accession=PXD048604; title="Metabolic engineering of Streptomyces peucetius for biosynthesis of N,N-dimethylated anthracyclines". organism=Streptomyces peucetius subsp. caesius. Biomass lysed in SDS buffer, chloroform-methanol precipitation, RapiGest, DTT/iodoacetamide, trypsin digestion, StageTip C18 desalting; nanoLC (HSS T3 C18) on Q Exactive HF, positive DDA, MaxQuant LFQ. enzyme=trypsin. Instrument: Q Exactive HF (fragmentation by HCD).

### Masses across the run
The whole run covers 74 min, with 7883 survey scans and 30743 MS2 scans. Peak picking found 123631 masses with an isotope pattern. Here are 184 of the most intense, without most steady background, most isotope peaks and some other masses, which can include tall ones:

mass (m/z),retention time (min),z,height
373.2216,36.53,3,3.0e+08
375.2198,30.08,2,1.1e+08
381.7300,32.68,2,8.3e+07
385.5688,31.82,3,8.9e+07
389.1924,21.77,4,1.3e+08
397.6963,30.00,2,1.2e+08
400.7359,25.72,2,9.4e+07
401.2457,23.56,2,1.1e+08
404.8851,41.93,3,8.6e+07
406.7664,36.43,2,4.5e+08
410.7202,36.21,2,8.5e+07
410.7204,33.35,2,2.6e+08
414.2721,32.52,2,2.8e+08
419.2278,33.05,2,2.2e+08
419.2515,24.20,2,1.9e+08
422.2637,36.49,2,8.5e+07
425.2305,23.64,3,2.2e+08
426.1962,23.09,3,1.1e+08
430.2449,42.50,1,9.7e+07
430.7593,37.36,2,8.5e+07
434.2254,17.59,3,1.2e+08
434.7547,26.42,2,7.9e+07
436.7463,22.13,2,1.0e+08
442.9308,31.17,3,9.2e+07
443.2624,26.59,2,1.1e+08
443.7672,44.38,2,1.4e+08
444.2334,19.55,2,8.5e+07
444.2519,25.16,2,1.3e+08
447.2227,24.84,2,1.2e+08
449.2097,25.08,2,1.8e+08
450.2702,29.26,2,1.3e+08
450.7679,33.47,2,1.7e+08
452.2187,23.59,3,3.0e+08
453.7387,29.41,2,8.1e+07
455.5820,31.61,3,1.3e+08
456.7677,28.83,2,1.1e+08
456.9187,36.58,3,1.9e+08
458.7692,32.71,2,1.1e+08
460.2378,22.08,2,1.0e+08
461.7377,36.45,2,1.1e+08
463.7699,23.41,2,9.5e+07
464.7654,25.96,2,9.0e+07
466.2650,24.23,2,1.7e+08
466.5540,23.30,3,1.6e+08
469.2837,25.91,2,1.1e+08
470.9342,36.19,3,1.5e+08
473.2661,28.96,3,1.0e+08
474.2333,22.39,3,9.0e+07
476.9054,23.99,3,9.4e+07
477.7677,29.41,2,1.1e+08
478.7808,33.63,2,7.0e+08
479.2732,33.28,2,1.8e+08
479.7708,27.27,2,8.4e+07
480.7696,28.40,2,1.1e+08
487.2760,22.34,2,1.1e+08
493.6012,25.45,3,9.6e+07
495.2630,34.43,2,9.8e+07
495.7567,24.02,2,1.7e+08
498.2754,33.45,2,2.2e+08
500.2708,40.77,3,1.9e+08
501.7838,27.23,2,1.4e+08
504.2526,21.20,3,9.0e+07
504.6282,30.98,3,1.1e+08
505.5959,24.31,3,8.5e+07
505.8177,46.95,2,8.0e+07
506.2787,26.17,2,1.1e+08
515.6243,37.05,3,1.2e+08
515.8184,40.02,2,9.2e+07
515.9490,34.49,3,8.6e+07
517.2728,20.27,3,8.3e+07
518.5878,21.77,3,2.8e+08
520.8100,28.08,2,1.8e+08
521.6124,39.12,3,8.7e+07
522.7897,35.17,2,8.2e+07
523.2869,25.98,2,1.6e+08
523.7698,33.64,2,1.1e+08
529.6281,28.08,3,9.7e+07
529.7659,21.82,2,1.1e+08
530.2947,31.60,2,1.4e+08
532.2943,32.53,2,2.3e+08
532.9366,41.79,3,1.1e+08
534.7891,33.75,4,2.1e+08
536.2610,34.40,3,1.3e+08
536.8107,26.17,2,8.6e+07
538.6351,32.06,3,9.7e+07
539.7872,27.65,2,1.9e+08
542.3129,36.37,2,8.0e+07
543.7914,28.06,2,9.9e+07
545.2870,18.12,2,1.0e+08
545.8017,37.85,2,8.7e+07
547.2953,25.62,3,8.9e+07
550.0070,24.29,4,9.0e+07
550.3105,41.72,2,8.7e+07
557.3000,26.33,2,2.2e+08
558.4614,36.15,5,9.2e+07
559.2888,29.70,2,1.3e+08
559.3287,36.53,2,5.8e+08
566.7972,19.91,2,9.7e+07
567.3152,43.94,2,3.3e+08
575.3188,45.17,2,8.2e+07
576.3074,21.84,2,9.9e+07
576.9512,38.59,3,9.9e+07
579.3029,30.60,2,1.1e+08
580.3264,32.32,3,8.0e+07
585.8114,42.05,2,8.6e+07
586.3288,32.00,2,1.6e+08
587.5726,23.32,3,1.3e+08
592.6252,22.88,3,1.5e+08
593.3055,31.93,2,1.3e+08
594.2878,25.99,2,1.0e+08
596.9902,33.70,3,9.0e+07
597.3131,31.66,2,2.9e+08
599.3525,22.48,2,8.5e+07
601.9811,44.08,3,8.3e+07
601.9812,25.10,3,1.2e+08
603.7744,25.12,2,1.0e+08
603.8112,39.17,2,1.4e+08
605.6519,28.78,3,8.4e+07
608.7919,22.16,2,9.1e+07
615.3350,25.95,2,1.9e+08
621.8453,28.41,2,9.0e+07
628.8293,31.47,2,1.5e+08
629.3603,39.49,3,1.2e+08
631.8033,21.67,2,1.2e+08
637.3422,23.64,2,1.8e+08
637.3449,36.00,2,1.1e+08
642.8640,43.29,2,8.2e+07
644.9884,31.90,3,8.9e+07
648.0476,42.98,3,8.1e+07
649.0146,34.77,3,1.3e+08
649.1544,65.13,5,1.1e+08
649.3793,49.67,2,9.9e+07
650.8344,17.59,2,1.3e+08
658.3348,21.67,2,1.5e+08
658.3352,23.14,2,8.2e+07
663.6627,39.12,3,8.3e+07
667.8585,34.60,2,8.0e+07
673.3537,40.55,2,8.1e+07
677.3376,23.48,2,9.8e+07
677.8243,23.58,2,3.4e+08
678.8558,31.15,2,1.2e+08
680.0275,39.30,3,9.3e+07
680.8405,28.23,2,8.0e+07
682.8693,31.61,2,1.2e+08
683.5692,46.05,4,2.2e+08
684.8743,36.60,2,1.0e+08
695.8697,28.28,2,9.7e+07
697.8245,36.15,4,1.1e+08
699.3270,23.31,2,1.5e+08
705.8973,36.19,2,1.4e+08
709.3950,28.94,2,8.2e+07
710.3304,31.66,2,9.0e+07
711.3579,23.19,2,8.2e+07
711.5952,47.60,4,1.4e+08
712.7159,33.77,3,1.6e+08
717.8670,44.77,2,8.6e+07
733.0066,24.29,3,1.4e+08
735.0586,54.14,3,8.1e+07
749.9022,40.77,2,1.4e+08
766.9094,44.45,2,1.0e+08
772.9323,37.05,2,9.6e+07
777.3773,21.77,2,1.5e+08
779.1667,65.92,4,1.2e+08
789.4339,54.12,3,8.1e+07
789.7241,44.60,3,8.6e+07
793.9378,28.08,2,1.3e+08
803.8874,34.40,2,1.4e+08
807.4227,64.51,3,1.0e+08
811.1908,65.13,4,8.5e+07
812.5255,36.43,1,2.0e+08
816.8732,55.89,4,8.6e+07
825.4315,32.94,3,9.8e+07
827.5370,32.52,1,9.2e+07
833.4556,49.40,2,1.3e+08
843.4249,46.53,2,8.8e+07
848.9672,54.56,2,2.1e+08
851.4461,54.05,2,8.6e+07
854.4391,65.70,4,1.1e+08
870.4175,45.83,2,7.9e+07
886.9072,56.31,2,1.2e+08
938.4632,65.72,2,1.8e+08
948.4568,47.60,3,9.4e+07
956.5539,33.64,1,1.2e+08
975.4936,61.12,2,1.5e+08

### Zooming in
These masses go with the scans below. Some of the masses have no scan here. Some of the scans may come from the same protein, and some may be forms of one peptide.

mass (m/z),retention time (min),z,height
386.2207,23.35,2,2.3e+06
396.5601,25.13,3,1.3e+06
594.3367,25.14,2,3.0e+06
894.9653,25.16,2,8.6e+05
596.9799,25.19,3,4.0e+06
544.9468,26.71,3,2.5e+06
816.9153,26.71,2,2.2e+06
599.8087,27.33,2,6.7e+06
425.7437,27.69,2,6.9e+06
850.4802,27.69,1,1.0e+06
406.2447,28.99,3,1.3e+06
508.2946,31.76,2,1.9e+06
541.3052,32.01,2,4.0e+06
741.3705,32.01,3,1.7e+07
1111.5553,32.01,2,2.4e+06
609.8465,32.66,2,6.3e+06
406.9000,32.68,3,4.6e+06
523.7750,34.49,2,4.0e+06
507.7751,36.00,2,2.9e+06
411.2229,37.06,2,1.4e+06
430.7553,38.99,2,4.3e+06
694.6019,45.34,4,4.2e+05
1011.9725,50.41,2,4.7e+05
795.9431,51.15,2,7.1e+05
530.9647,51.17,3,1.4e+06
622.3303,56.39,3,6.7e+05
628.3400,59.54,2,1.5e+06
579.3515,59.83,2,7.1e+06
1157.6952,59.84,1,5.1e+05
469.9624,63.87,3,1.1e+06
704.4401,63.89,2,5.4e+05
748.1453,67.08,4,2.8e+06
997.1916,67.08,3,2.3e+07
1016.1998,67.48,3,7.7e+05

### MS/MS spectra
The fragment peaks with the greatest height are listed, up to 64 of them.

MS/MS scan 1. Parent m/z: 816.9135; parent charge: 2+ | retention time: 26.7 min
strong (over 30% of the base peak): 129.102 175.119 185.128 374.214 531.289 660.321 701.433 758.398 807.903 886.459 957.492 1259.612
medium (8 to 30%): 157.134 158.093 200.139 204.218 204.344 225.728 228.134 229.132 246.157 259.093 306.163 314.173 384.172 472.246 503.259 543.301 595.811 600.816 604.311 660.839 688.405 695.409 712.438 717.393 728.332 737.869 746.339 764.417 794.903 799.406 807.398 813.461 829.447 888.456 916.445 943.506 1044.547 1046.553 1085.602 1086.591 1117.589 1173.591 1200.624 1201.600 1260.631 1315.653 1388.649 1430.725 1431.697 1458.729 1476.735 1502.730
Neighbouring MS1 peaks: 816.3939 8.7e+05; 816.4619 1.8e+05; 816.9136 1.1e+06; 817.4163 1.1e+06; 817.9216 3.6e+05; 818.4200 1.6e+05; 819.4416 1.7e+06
Matched peaks: a(2) (157.134), y(1)-17 (158.093), y(1) (175.119), b(2) (185.128), y(2)-17 (229.132), y(2) (246.157), int EE (259.093), b(3) (314.173), y(3) (374.214), y(8)-17^2+ (472.246), y(4) (503.259), y(9)^2+ (531.289), y(10)^2+ (595.811), y(5) (604.311), y(11)^2+ (660.321), y(6) (717.393), prec-18^2+ (807.903), b(8) (916.445), y(8)-17 (943.506), y(9)-17 (1044.547), y(10)-17 (1173.591), b(11) (1259.612), a(13) (1430.725), y(12)-17 (1431.697), b(13) (1458.729), y(13)-17 (1502.730)
Peptide call: IAEEETSRLTEQAR
Match confidence: 99%
From: TetR/AcrR family transcriptional regulator (OGH68_17250, A0ABY6IHS4)

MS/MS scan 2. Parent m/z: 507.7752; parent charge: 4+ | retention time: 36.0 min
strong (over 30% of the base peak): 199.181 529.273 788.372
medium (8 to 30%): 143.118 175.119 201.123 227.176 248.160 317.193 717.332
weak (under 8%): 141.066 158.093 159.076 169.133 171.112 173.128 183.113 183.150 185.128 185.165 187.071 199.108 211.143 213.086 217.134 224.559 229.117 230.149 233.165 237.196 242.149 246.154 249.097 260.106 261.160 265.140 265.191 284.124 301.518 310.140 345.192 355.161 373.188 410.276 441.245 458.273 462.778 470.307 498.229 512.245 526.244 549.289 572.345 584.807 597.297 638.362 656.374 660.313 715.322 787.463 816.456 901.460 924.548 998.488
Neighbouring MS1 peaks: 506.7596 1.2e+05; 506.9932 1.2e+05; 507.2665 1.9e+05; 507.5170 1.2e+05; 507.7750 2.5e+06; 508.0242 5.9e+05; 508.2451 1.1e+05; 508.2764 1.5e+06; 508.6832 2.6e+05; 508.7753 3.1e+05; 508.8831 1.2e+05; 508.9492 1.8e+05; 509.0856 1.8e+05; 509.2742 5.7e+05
Matched peaks: -
Peptide call: no confident match

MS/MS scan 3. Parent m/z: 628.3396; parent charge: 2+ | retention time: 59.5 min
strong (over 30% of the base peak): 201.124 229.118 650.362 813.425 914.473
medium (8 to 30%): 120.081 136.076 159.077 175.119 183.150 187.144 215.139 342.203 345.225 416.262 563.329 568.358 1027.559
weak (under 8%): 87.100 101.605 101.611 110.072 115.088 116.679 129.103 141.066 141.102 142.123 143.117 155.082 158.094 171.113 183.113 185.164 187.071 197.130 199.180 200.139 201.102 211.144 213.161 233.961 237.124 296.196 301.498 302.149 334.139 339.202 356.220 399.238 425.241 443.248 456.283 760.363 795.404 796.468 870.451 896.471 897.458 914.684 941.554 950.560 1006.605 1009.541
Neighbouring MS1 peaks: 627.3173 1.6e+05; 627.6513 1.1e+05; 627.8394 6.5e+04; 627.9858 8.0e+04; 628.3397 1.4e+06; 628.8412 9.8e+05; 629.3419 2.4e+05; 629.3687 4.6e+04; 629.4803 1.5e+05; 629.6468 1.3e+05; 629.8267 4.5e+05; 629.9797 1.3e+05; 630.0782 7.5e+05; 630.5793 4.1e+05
Matched peaks: Imm-F (120.081), Imm-Y (136.076), int GL-28 (143.117), y(1)-17 (158.094), int GL (171.113), y(1) (175.119), int IT-28 (187.144), int IT-18 (197.130), a(2) (201.124), int IT (215.139), b(2) (229.118), b(3) (342.203), y(3) (345.225), y(4)-17 (399.238), y(4) (416.262), b(4)-18 (425.241), b(4) (443.248), y(5) (563.329), y(6) (650.362), y(7) (813.425), y(8)-18 (896.471), y(8) (914.473), y(9)-18 (1009.541), y(9) (1027.559)
Peptide call: DLITYSFAGLR
Match confidence: 99%
From: Glycerol-3-phosphate dehydrogenase/oxidase (OGH68_06955, A0ABY6I2M0)

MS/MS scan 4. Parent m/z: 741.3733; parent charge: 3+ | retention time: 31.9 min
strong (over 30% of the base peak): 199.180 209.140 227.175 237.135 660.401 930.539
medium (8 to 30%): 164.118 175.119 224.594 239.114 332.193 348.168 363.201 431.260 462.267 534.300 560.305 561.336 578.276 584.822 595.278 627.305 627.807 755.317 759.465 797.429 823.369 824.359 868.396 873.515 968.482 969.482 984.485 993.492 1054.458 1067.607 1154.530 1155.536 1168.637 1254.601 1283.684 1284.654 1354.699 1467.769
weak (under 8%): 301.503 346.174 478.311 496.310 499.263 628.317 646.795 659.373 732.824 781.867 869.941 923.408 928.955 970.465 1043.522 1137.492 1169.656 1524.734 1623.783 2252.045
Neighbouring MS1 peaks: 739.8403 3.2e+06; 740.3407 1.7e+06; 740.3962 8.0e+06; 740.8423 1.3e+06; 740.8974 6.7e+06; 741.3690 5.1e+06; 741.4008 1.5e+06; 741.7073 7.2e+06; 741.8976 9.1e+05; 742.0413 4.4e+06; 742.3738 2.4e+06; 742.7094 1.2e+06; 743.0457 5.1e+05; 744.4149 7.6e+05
Matched peaks: y(1) (175.119), a(2) (209.140), b(2) (237.135), int TH (239.114), y(3)-17 (346.174), b(3)-18 (348.168), y(3) (363.201), y(4) (462.267), y(10)^2+ (534.300), y(5) (561.336), y(11)^2+ (584.822), b(5) (595.278), b(11)^2+ (646.795), y(6) (660.401), b(6) (755.317), y(7) (759.465), b(14)^2+ (781.867), b(7) (868.396), y(16)-17^2+ (869.941), y(8) (873.515), y(17)^2+ (928.955), y(9) (930.539), y(18)-18^2+ (984.485), y(18)^2+ (993.492), b(9) (1054.458), y(10) (1067.607), b(10)-18 (1137.492), y(11) (1168.637), y(12) (1283.684), y(13) (1354.699), y(14) (1467.769)
Peptide call: HVETQC(+57.02)LADTHGNVVVVSTR
Match confidence: 99%
Looks chimeric with: LLVGEGDHVEVGQK, charge 2, m/z 740.40; its peaks: b(2) (227.175), y(3) (332.193), y(4) (431.260), y(5) (560.305), y(6) (659.373), y(9) (968.482)

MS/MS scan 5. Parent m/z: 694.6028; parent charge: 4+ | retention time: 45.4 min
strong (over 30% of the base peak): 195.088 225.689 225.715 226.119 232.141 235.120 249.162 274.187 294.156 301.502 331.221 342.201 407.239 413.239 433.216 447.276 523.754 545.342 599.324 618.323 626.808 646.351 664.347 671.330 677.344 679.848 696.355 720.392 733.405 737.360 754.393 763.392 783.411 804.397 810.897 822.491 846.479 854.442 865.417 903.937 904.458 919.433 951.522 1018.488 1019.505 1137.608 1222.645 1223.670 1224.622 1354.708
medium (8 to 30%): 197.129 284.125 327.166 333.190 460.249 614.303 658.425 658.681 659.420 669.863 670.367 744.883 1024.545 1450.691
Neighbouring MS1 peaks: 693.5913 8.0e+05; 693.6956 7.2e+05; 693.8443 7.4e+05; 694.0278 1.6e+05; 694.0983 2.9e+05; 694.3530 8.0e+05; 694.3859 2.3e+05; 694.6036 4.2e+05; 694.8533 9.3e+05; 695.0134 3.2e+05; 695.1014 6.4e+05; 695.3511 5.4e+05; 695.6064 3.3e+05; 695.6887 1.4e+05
Matched peaks: b(2)-18 (197.129), b(8)^2+ (433.216), y(6) (646.351), y(14)^2+ (669.863), y(14)^2+ isotope (670.367), y(15)^2+ (720.392), y(7) (783.411), y(8) (854.442), b(8) (865.417), b(18)^2+ (903.937), y(10) (1024.545)
Peptide call: LTNRHGADPADWTGLSGGLAHDTLAAR selected as M+2
Match confidence: 90%

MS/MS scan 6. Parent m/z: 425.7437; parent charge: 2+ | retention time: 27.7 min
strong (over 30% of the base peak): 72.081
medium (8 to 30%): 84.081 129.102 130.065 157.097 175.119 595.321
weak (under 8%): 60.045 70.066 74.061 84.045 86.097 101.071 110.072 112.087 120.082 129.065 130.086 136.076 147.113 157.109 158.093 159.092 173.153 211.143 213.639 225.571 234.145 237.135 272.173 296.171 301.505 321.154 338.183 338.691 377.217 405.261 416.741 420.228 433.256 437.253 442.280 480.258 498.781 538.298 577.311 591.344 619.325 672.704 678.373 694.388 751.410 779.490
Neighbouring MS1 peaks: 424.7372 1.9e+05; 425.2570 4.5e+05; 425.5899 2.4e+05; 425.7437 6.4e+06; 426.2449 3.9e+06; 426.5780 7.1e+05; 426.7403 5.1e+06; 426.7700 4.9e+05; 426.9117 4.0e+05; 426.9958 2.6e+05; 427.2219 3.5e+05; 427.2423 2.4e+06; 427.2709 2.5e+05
Matched peaks: Imm-V (72.081), Imm-T (74.061), Imm-R-17 (112.087), a(2) (129.102), Imm-Y (136.076), b(2) (157.097), y(1)-18 (157.109), y(1)-17 (158.093), y(1) (175.119), y(2)-17 (321.154), y(2) (338.183), y(6)-18^2+ (338.691), prec-18^2+ (416.741), y(3)-17 (420.228), y(3) (437.253), y(4) (538.298), y(5)-18 (577.311), y(5) (595.321), y(6) (694.388), y(7) (751.410)
Peptide call: VGVGTVYR
Match confidence: 99%
From: TetR/AcrR family transcriptional regulator (OGH68_17250, A0ABY6IHS4)

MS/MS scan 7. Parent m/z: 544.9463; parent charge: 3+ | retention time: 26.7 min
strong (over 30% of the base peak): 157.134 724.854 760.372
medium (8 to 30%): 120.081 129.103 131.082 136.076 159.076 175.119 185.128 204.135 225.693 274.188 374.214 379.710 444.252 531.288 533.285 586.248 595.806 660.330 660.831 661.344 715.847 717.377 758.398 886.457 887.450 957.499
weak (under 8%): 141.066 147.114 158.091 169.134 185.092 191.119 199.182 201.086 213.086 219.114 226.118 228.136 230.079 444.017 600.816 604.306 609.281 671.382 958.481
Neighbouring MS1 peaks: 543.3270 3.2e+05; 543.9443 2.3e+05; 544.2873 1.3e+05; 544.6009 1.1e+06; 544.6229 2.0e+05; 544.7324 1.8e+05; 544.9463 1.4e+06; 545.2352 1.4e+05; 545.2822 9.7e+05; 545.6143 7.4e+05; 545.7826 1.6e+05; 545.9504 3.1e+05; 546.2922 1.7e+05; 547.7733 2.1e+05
Same neutral mass as scan 1, at another charge and at about the same time. Recurring here: scan 1's b(2), y(1), y(3), y(5), y(9)^2+, y(10)^2+ and y(11)^2+.
Matched peaks: a(2) (157.134), y(1)-17 (158.091), y(1) (175.119), b(2) (185.128), int AE (201.086), y(3) (374.214), y(9)^2+ (531.288), y(10)^2+ (595.806), y(5) (604.306), y(11)^2+ (660.330), y(11)^2+ isotope (660.831), y(12)-18^2+ (715.847), y(12)^2+ (724.854), y(13)^2+ (760.372)
Peptide call: IAEEETSRLTEQAR
Match confidence: 99%
From: TetR/AcrR family transcriptional regulator (OGH68_17250, A0ABY6IHS4)

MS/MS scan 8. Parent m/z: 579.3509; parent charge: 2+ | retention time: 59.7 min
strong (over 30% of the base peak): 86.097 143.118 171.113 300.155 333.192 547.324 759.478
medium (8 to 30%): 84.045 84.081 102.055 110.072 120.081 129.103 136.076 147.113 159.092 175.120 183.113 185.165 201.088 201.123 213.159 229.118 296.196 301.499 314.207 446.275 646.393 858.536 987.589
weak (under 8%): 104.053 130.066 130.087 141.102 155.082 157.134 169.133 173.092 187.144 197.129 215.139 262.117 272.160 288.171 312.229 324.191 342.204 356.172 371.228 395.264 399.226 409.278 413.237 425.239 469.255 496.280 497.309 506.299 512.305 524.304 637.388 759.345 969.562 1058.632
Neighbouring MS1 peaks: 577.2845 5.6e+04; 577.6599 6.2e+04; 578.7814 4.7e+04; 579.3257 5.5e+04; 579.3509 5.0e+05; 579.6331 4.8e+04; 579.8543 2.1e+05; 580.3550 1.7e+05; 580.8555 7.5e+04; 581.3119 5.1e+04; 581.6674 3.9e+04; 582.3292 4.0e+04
Matched peaks: Imm-E-18 (84.045), Imm-K-17 (84.081), Imm-L/I (86.097), Imm-E (102.055), y(1)-18 (129.103), y(1)-17 (130.087), a(2) (143.118), y(1) (147.113), Imm-W (159.092), b(2) (171.113), int AE-28 (173.092), int VT-18 (183.113), int VL-28 (185.165), int TL-28 (187.144), int TL-18 (197.129), int AE (201.088), int VT (201.123), int VL (213.159), int TL (215.139), int EV (229.118), a(3) (272.160), int LVT-18 (296.196), b(3) (300.155), int VLV (312.229), int LVT (314.207), int EVL-18 (324.191), y(2) (333.192), int EVL (342.204), a(4) (371.228), b(4) (399.226), int AEVL (413.237), y(3) (446.275), b(5) (512.305), y(4) (547.324), y(5) (646.393), y(6) (759.478), y(7) (858.536), y(8) (987.589), y(9) (1058.632)
Peptide call: VAEVLVTLWK
Match confidence: 99%

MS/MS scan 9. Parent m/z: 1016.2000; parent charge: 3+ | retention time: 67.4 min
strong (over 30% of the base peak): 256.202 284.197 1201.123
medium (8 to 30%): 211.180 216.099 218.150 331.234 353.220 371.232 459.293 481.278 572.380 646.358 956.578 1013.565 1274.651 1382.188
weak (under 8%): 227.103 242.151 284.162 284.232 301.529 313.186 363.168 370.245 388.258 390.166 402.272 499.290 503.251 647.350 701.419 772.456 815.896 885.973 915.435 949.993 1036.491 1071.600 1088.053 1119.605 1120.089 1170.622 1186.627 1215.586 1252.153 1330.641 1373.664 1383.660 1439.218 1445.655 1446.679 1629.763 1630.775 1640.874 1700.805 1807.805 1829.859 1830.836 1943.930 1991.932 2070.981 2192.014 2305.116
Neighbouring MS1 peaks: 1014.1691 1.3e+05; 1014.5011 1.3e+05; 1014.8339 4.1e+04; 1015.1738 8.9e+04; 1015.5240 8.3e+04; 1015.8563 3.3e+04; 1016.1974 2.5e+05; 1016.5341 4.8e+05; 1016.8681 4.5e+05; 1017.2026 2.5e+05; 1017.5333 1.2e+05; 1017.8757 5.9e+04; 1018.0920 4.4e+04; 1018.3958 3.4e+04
Matched peaks: int SQ (216.099), y(2) (218.150), int PE (227.103), int LGA (242.151), a(2) (256.202), b(2) (284.197), int GALA (313.186), y(3) (331.234), b(3)-18 (353.220), int SQF (363.168), b(3) (371.232), int PEY (390.166), y(4) (402.272), y(5) (459.293), b(4)-18 (481.278), b(4) (499.290), int PEYL (503.251), y(6) (572.380), b(5) (646.358), y(7) (701.419), y(8) (772.456), y(18)^2+ (949.993), y(10) (956.578), y(11) (1071.600), y(20)^2+ (1088.053), y(12) (1186.627), y(22)^2+ (1201.123), y(23)^2+ (1274.651), y(25)-17^2+ (1373.664), y(25)^2+ (1382.188), b(12)-17 (1446.679), y(16) (1640.874)
Peptide call: (+57.02)-IISQFPEYLEEGQRIDDALAELGALAK
Match confidence: 70%

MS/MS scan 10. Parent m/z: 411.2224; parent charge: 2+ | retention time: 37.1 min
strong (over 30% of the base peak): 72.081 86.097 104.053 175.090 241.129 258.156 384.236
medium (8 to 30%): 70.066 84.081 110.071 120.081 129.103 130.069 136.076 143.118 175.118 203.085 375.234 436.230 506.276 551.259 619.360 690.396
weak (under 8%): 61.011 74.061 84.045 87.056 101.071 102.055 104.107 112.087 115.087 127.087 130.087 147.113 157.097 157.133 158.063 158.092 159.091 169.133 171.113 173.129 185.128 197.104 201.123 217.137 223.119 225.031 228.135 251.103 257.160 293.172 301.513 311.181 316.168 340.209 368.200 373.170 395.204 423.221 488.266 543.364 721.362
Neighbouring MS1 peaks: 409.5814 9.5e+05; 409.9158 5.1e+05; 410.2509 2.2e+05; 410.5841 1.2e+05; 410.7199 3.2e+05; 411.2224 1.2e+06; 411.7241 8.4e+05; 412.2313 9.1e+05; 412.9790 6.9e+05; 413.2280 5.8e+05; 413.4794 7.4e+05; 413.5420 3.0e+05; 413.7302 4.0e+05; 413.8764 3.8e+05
Matched peaks: Imm-V (72.081), Imm-T (74.061), Imm-L/I (86.097), Imm-M (104.053), Imm-R-17 (112.087), int AL-28 (157.133), y(1)-17 (158.092), int TV-28 (173.129), a(2) (175.090), y(1) (175.118), int AL (185.128), int TV (201.123), b(2) (203.085), y(2)-17 (257.160), b(3) (316.168), y(3) (375.234), y(4)-18 (488.266), y(4) (506.276), y(5) (619.360), y(6) (690.396)
Peptide call: MALMTVR
Match confidence: 99%
From: Glycerol-3-phosphate dehydrogenase/oxidase (OGH68_06955, A0ABY6I2M0)

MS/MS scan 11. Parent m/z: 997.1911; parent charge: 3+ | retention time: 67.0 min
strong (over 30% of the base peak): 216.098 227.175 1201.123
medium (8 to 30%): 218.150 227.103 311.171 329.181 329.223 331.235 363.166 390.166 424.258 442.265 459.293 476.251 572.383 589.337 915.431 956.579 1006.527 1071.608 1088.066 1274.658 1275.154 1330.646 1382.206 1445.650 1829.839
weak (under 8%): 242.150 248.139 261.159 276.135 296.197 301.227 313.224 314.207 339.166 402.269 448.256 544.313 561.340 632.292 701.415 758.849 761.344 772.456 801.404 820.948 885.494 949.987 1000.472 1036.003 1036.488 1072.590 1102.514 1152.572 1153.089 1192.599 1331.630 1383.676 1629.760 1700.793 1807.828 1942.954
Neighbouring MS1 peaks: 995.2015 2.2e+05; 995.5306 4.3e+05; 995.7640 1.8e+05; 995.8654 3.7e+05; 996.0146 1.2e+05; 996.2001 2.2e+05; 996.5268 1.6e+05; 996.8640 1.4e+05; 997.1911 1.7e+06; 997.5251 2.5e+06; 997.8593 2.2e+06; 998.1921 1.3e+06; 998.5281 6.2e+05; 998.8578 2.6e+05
Matched peaks: int SQ (216.098), y(2) (218.150), int PE (227.103), b(2) (227.175), int LGA (242.150), int QF-28 (248.139), int QF (276.135), b(3)-18 (296.197), int ISQ-18 (311.171), y(3)-18 (313.224), b(3) (314.207), int ISQ (329.181), y(3) (331.235), int SQF (363.166), int PEY (390.166), y(4) (402.269), b(4)-18 (424.258), b(4) (442.265), y(5) (459.293), int ISQF (476.251), a(5) (561.340), y(6) (572.383), b(5) (589.337), int PEYLE (632.292), y(7) (701.415), y(8) (772.456), y(16)^2+ (820.948), y(18)^2+ (949.987), y(10) (956.579), y(19)^2+ (1006.527), y(11) (1071.608), y(20)^2+ (1088.066), y(21)^2+ (1152.572), y(22)-17^2+ (1192.599), y(22)^2+ (1201.123), y(23)^2+ (1274.658), y(23)^2+ isotope (1275.154), b(11)-18 (1331.630), y(25)^2+ (1382.206)
Peptide call: IISQFPEYLEEGQRIDDALAELGALAK
Match confidence: 99%

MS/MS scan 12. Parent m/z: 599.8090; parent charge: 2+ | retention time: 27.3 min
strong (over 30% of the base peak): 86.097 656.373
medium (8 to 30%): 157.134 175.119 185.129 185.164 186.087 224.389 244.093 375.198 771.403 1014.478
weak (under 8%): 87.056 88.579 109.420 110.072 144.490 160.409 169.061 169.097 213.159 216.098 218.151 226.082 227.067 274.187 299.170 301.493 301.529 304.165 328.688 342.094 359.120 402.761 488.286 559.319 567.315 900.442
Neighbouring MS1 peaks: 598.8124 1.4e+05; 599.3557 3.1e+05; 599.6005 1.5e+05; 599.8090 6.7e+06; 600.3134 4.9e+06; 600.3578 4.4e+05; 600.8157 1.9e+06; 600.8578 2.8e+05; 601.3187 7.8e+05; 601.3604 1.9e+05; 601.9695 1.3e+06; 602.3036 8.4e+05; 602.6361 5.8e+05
Matched peaks: Imm-L/I (86.097), Imm-N (87.056), a(2) (157.134), int PA (169.097), y(1) (175.119), b(2) (185.129), int AN (186.087), int NE-28 (216.098), int NE-18 (226.082), int NE (244.093), b(3) (299.170), y(2) (304.165), y(6)^2+ (328.688), int NED (359.120), y(3) (375.198), y(4) (488.286), y(5) (559.319), y(6) (656.373), y(7) (771.403), y(8) (900.442), y(9) (1014.478)
Peptide call: LANEDPALAER
Match confidence: 99%
From: Glycerol-3-phosphate dehydrogenase/oxidase (OGH68_06955, A0ABY6I2M0)

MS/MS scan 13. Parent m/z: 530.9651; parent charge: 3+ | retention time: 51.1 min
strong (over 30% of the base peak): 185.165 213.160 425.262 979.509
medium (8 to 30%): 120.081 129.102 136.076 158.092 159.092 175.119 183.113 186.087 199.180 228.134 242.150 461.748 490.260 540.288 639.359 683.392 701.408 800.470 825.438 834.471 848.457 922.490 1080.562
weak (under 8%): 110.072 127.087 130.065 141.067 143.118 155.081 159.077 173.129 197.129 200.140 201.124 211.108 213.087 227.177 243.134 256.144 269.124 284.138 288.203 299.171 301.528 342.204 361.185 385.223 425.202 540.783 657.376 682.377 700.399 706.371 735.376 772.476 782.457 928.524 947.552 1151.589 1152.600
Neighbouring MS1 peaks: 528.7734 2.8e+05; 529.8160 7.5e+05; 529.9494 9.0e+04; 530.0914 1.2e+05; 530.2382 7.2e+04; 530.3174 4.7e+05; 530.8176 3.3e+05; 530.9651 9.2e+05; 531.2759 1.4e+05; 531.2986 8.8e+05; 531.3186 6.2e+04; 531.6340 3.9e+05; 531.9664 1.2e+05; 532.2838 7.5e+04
Matched peaks: Imm-H (110.072), int GP-28 (127.087), int TG-18 (141.067), int GP (155.081), y(1)-17 (158.092), int TG (159.077), Imm-W (159.092), y(1) (175.119), a(2) (185.165), int NA (186.087), int LN-28 (200.140), b(2) (213.160), int LN (228.134), int PW-28 (256.144), int PW (284.138), y(2) (288.203), int LNA (299.171), y(3) (425.262), y(7)^2+ (461.748), y(8)^2+ (490.260), y(4) (540.288), y(9)^2+ (540.783), y(5) (639.359), y(6) (825.438), y(7) (922.490), y(8) (979.509), y(9) (1080.562), y(10) (1151.589), y(10) isotope (1152.600)
Peptide call: LVLNATGPWVDHLR
Match confidence: 99%
From: Glycerol-3-phosphate dehydrogenase/oxidase (OGH68_06955, A0ABY6I2M0)

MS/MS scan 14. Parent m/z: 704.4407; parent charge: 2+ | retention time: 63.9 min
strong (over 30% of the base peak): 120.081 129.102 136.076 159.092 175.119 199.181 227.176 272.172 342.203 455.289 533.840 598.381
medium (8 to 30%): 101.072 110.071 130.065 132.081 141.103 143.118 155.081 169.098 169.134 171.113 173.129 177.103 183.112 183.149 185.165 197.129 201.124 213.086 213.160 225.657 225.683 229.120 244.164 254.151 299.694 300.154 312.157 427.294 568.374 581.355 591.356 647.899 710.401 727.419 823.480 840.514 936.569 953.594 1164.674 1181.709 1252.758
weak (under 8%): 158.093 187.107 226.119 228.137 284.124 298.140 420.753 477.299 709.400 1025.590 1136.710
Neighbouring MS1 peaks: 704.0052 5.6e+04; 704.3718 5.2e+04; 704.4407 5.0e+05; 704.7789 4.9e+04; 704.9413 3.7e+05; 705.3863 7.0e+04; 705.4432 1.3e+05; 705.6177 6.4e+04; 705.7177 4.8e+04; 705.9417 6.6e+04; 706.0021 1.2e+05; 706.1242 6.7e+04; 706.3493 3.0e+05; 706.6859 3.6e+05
Matched peaks: int GL-28 (143.118), y(1)-17 (158.093), int GL (171.113), y(1) (175.119), a(2) (199.181), int LD-28 (201.124), b(2) (227.176), int LD (229.120), y(2) (272.172), int LEG (300.154), b(3) (342.203), y(7)^2+ (420.753), a(4) (427.294), b(4) (455.289), y(8)^2+ (477.299), y(9)^2+ (533.840), b(5) (568.374), y(5)-17 (581.355), y(10)^2+ (591.356), y(5) (598.381), y(11)^2+ (647.899), y(6)-17 (710.401), y(6) (727.419), y(7)-17 (823.480), y(7) (840.514), y(8)-17 (936.569), y(8) (953.594), b(10) (1136.710), y(10)-17 (1164.674), y(10) (1181.709)
Peptide call: LLDILLEGLRPR
Match confidence: 99%
From: TetR/AcrR family transcriptional regulator (OGH68_17250, A0ABY6IHS4)

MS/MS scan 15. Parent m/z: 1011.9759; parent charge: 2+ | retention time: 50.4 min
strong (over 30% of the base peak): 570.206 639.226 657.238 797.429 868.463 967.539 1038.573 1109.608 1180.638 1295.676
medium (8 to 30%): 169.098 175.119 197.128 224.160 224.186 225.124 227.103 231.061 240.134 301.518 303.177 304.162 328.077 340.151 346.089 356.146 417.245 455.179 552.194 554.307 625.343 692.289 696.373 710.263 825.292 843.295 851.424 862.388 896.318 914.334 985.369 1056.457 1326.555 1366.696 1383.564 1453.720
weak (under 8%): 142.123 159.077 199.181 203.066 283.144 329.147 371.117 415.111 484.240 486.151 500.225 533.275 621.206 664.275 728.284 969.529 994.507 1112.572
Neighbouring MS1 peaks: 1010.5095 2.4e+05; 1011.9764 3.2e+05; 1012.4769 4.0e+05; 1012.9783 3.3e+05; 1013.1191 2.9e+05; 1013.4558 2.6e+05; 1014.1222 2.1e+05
Matched peaks: int SA (159.077), y(1) (175.119), a(2) (197.128), int DS (203.066), b(2) (225.124), int DD (231.061), y(2) (304.162), int ADAA (329.147), b(3) (340.151), int DDD (346.089), y(3) (417.245), b(4) (455.179), b(5)-18 (552.194), y(4) (554.307), b(5) (570.206), y(5) (625.343), b(6)-18 (639.226), b(6) (657.238), y(6) (696.373), b(7)-18 (710.263), b(7) (728.284), y(7) (797.429), b(8)-18 (825.292), b(8) (843.295), y(8)-17 (851.424), y(8) (868.463), b(9)-18 (896.318), b(9) (914.334), y(9) (967.539), b(10) (985.369), y(10) (1038.573), y(11) (1109.608), y(12) (1180.638), y(13) (1295.676), y(14) (1366.696), y(15) (1453.720)
Peptide call: (-17.03)-QLDDDSADAAAVATAAHLER
Match confidence: 99%

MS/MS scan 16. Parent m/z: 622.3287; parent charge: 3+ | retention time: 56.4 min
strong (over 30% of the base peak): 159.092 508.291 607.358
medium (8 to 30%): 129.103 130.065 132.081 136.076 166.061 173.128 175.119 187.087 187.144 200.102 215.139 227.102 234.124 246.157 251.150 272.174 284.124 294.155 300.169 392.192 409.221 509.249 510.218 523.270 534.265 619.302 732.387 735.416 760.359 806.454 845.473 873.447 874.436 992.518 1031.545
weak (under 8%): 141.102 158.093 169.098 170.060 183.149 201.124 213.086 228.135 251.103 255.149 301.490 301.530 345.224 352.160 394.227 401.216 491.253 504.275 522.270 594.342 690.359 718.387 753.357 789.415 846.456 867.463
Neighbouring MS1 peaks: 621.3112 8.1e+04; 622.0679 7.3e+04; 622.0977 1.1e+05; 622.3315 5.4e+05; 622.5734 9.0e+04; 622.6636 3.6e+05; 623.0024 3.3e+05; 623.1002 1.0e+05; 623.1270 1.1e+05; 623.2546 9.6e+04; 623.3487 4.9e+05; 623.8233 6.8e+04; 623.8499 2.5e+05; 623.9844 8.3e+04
Matched peaks: Imm-Y (136.076), int AP-28 (141.102), y(1)-17 (158.093), Imm-W (159.092), int AP (169.098), y(1) (175.119), int AQ (200.102), int PD (213.086), int PE (227.102), int QV (228.135), y(2) (246.157), b(2) (251.150), int IW-28 (272.174), int PDA (284.124), int IW (300.169), y(3)-17 (392.192), y(3) (409.221), y(4) (508.291), int PDAPE (510.218), b(5) (534.265), y(5) (607.358), y(6)-17 (718.387), y(6) (735.416), b(7) (760.359), y(7) (806.454), b(8) (873.447)
Peptide call: IHPDAPEIWAQVVYAR
Match confidence: 99%
From: Glycerol-3-phosphate dehydrogenase/oxidase (OGH68_06955, A0ABY6I2M0)

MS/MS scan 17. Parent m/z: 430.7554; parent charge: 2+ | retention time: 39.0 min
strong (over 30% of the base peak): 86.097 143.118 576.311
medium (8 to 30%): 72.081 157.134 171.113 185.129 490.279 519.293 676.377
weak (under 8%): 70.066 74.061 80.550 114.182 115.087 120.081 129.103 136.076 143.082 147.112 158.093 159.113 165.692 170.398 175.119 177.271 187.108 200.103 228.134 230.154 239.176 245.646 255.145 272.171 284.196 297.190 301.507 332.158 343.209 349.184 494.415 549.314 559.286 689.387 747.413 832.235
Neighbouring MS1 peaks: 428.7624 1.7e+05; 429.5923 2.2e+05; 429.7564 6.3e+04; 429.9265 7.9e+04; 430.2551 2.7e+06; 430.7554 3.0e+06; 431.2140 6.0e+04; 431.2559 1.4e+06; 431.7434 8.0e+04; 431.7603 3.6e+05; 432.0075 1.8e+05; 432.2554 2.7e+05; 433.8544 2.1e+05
Matched peaks: Imm-P (70.066), Imm-V (72.081), Imm-L/I (86.097), Imm-F (120.081), int AV-28 (143.118), a(2) (157.134), y(1)-17 (158.093), int VS-28 (159.113), int AV (171.113), y(1) (175.119), b(2) (185.129), int VS (187.108), y(2)-17 (255.145), y(2) (272.171), b(3) (284.196), y(3) (343.209), y(4) (490.279), y(6) (676.377), y(7) (747.413)
Peptide call: LAVSFAPR
Match confidence: 99%

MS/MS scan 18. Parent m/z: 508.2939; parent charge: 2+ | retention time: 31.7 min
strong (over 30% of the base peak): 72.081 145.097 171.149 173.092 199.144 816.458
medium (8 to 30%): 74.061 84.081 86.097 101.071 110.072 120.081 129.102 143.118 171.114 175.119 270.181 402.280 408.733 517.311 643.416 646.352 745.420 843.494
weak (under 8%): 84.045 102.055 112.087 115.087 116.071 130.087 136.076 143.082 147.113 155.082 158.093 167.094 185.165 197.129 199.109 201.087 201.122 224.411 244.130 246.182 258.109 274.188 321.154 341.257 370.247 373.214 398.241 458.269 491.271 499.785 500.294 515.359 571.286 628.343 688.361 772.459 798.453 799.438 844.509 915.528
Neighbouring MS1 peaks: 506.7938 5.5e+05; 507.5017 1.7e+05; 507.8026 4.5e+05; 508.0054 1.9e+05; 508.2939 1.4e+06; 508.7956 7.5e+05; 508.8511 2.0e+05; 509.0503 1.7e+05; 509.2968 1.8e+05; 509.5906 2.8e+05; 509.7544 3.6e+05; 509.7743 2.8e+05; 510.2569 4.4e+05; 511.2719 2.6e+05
Matched peaks: Imm-V (72.081), a(1) (74.061), Imm-E-18 (84.045), Imm-K-17 (84.081), Imm-L/I (86.097), Imm-E (102.055), y(1)-18 (129.102), y(1)-17 (130.087), a(2) (145.097), y(1) (147.113), b(2)-18 (155.082), b(2) (173.092), b(3) (244.130), y(2) (246.182), int AEG (258.109), int LGV (270.181), prec-17^2+ (499.785), y(5) (515.359), y(7) (643.416), y(8) (772.459), y(9) (843.494)
Peptide call: TAAEGALGVVK
Match confidence: 99%

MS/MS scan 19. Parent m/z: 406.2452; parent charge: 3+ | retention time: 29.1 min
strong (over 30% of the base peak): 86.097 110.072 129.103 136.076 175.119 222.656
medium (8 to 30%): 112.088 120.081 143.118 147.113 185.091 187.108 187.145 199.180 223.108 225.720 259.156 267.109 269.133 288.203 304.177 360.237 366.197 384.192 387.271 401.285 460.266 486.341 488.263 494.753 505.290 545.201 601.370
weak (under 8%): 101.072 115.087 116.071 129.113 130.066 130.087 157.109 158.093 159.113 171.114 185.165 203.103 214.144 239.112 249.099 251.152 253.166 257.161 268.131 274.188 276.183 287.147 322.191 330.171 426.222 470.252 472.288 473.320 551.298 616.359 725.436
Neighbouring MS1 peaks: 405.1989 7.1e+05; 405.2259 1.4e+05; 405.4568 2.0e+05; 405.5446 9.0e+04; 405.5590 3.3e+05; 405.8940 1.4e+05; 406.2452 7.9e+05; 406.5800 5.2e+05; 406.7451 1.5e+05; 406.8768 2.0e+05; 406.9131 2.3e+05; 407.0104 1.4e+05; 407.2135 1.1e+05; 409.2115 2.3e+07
Matched peaks: Imm-L/I (86.097), Imm-R-17 (112.088), Imm-F (120.081), a(1) (129.113), y(1)-18 (157.109), y(1)-17 (158.093), y(1) (175.119), y(2)-17 (257.161), y(2) (274.188), a(2) (276.183), b(2) (304.177), b(6)^2+ (366.197), y(3) (387.271), a(4) (460.266), b(4)-18 (470.252), y(4) (486.341), b(4) (488.263), y(5) (601.370), b(5) (616.359)
Peptide call: RFPSKDVLVR
Match confidence: 99%
From: TetR/AcrR family transcriptional regulator (OGH68_17250, A0ABY6IHS4)

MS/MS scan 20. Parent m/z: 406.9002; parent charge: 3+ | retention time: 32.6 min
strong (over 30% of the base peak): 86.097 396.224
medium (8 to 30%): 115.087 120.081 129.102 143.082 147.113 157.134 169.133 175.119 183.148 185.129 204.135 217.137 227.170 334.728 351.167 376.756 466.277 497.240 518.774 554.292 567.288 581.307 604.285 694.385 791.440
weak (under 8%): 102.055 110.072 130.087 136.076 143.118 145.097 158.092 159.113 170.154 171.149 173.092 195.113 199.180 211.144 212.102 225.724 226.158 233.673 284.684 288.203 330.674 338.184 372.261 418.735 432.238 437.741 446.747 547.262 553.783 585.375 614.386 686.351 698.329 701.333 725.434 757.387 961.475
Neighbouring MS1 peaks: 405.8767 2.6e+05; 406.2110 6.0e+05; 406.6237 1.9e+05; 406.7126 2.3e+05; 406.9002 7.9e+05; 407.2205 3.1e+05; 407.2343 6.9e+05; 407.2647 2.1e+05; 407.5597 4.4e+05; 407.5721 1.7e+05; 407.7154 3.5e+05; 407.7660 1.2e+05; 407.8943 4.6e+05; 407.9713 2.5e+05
Matched peaks: Imm-L/I (86.097), a(2) (115.087), Imm-Y (136.076), b(2) (143.082), int AT-28 (145.097), int AL-28 (157.134), y(1)-17 (158.092), int AT (173.092), y(1) (175.119), int PI-28 (183.148), int AL (185.129), int PI (211.144), y(2) (338.184), y(6)^2+ (396.224), y(7)-18^2+ (437.741), y(7)^2+ (446.747), y(3) (466.277), y(4) (581.307), y(5) (694.385), y(6) (791.440)
Peptide call: AALATPIDKYR
Match confidence: 99%
From: Glycerol-3-phosphate dehydrogenase/oxidase (OGH68_06955, A0ABY6I2M0)

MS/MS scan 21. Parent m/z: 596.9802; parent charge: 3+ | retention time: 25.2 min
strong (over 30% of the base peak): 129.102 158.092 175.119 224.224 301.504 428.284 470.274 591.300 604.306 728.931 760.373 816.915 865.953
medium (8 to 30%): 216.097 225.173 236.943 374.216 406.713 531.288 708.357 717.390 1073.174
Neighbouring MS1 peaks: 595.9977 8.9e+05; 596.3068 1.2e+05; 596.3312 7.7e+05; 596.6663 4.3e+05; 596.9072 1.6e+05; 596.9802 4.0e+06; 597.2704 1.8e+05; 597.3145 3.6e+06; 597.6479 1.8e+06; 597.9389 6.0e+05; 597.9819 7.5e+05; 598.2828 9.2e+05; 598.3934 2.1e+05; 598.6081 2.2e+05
Against scan 7, the neutral mass is about 156.10 Da heavier. The peaks in common include scan 7's y(1), y(3), y(5), y(9)^2+ and y(13)^2+.
Matched peaks: y(1)-17 (158.092), y(1) (175.119), y(3) (374.216), b(4) (470.274), y(9)^2+ (531.288), prec-17^3+ (591.300), y(5) (604.306), b(12)^2+ (708.357), y(6) (717.390), y(13)^2+ (760.373), y(14)^2+ (816.915)
Peptide call: RIAEEETSRLTEQAR
Match confidence: 99%
From: TetR/AcrR family transcriptional regulator (OGH68_17250, A0ABY6IHS4)

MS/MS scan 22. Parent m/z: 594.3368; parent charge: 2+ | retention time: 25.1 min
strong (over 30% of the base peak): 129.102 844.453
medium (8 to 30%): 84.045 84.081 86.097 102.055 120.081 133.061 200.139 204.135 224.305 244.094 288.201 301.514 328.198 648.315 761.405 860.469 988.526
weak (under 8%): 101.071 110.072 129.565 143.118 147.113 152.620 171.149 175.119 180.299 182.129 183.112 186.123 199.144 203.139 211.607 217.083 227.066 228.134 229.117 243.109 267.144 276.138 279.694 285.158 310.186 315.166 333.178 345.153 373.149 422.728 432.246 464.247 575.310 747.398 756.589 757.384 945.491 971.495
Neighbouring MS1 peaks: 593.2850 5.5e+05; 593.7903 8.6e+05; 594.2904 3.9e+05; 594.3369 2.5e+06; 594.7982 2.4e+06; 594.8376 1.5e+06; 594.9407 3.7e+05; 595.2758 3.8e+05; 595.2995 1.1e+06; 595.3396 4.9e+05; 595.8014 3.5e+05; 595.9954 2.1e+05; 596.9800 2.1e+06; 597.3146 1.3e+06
Matched peaks: Imm-E-18 (84.045), Imm-K-17 (84.081), Imm-L/I (86.097), Imm-Q (101.071), Imm-E (102.055), y(1)-18 (129.102), y(1) (147.113), b(2)-18 (182.129), b(2)-17 (183.112), y(2)-18 (186.123), b(2) (200.139), y(2) (204.135), b(3)-18 (310.186), y(3)-18 (315.166), b(3) (328.198), y(3) (333.178), y(4) (432.246), y(6) (648.315), y(7) (761.405), y(8) (860.469), y(9)-17 (971.495), y(9) (988.526)
Peptide call: AKQVLSEVEGK
Match confidence: 99%

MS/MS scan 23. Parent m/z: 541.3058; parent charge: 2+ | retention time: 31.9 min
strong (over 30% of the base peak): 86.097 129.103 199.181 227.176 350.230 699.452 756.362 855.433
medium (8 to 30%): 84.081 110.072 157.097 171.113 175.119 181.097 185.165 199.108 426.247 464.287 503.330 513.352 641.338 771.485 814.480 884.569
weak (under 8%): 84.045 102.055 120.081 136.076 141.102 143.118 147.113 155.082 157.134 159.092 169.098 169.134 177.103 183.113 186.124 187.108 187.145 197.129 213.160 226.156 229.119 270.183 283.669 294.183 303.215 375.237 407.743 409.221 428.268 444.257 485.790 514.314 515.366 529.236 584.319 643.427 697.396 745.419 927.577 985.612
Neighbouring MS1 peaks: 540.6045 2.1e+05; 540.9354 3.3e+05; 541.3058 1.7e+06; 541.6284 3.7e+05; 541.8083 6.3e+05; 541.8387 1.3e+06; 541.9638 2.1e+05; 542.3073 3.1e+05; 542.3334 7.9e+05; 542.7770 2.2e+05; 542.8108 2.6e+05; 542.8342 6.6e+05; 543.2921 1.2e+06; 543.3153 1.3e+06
Matched peaks: Imm-L/I (86.097), int PG (155.082), int TP-28 (171.113), y(1) (175.119), int TP-18 (181.097), int LV-28 (185.165), int TP (199.108), a(2) (199.181), int LV (213.160), b(2) (227.176), y(4)-17 (409.221), y(4) (426.247), y(6) (584.319), y(7) (641.338), y(8) (756.362), y(9) (855.433)
Peptide call: LLVDGGTPGPR
Match confidence: 99%
From: Glycerol-3-phosphate dehydrogenase/oxidase (OGH68_06955, A0ABY6I2M0)

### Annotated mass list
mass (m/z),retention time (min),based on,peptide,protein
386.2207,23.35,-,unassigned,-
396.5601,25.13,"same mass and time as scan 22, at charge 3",AKQVLSEVEGK,-
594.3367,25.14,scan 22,AKQVLSEVEGK,-
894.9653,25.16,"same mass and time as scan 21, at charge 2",RIAEEETSRLTEQAR,TetR/AcrR family transcriptional regulator (A0ABY6IHS4)
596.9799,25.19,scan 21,RIAEEETSRLTEQAR,TetR/AcrR family transcriptional regulator (A0ABY6IHS4)
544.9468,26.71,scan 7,IAEEETSRLTEQAR,TetR/AcrR family transcriptional regulator (A0ABY6IHS4)
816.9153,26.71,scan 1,IAEEETSRLTEQAR,TetR/AcrR family transcriptional regulator (A0ABY6IHS4)
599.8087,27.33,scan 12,LANEDPALAER,Glycerol-3-phosphate dehydrogenase/oxidase (A0ABY6I2M0)
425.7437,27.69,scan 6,VGVGTVYR,TetR/AcrR family transcriptional regulator (A0ABY6IHS4)
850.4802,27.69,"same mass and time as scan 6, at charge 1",VGVGTVYR,TetR/AcrR family transcriptional regulator (A0ABY6IHS4)
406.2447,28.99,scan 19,RFPSKDVLVR,TetR/AcrR family transcriptional regulator (A0ABY6IHS4)
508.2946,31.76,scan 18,TAAEGALGVVK,-
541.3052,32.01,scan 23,LLVDGGTPGPR,Glycerol-3-phosphate dehydrogenase/oxidase (A0ABY6I2M0)
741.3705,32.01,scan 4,HVETQC(+57.02)LADTHGNVVVVSTR,-
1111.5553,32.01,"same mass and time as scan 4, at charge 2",HVETQC(+57.02)LADTHGNVVVVSTR,-
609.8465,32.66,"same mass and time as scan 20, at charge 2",AALATPIDKYR,Glycerol-3-phosphate dehydrogenase/oxidase (A0ABY6I2M0)
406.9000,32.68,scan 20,AALATPIDKYR,Glycerol-3-phosphate dehydrogenase/oxidase (A0ABY6I2M0)
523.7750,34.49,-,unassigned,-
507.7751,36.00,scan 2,unassigned,-
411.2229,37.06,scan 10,MALMTVR,Glycerol-3-phosphate dehydrogenase/oxidase (A0ABY6I2M0)
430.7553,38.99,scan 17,LAVSFAPR,-
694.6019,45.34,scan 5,LTNRHGADPADWTGLSGGLAHDTLAAR selected as M+2,-
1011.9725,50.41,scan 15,(-17.03)-QLDDDSADAAAVATAAHLER,-
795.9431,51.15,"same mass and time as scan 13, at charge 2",LVLNATGPWVDHLR,Glycerol-3-phosphate dehydrogenase/oxidase (A0ABY6I2M0)
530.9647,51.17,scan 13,LVLNATGPWVDHLR,Glycerol-3-phosphate dehydrogenase/oxidase (A0ABY6I2M0)
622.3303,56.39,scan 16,IHPDAPEIWAQVVYAR,Glycerol-3-phosphate dehydrogenase/oxidase (A0ABY6I2M0)
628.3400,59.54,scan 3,DLITYSFAGLR,Glycerol-3-phosphate dehydrogenase/oxidase (A0ABY6I2M0)
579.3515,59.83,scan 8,VAEVLVTLWK,-
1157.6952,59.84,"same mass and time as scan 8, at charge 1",VAEVLVTLWK,-
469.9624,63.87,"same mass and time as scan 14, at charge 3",LLDILLEGLRPR,TetR/AcrR family transcriptional regulator (A0ABY6IHS4)
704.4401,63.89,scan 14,LLDILLEGLRPR,TetR/AcrR family transcriptional regulator (A0ABY6IHS4)
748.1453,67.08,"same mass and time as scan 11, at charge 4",IISQFPEYLEEGQRIDDALAELGALAK,-
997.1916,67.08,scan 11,IISQFPEYLEEGQRIDDALAELGALAK,-
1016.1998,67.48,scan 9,(+57.02)-IISQFPEYLEEGQRIDDALAELGALAK (uncertain),-

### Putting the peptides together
- Scans 1, 6, 7, 14, 19 and 21: 5 peptides of TetR/AcrR family transcriptional regulator (OGH68_17250, A0ABY6IHS4). These scans cover residues 73-105 and 245-256 of its 258 residues.
- Scans 3, 10, 12, 13, 16, 20 and 23: 7 peptides of Glycerol-3-phosphate dehydrogenase/oxidase (OGH68_06955, A0ABY6I2M0). These scans cover residues 193-199, 244-257, 286-296, 349-359, 443-453 and 476-502 of its 541 residues.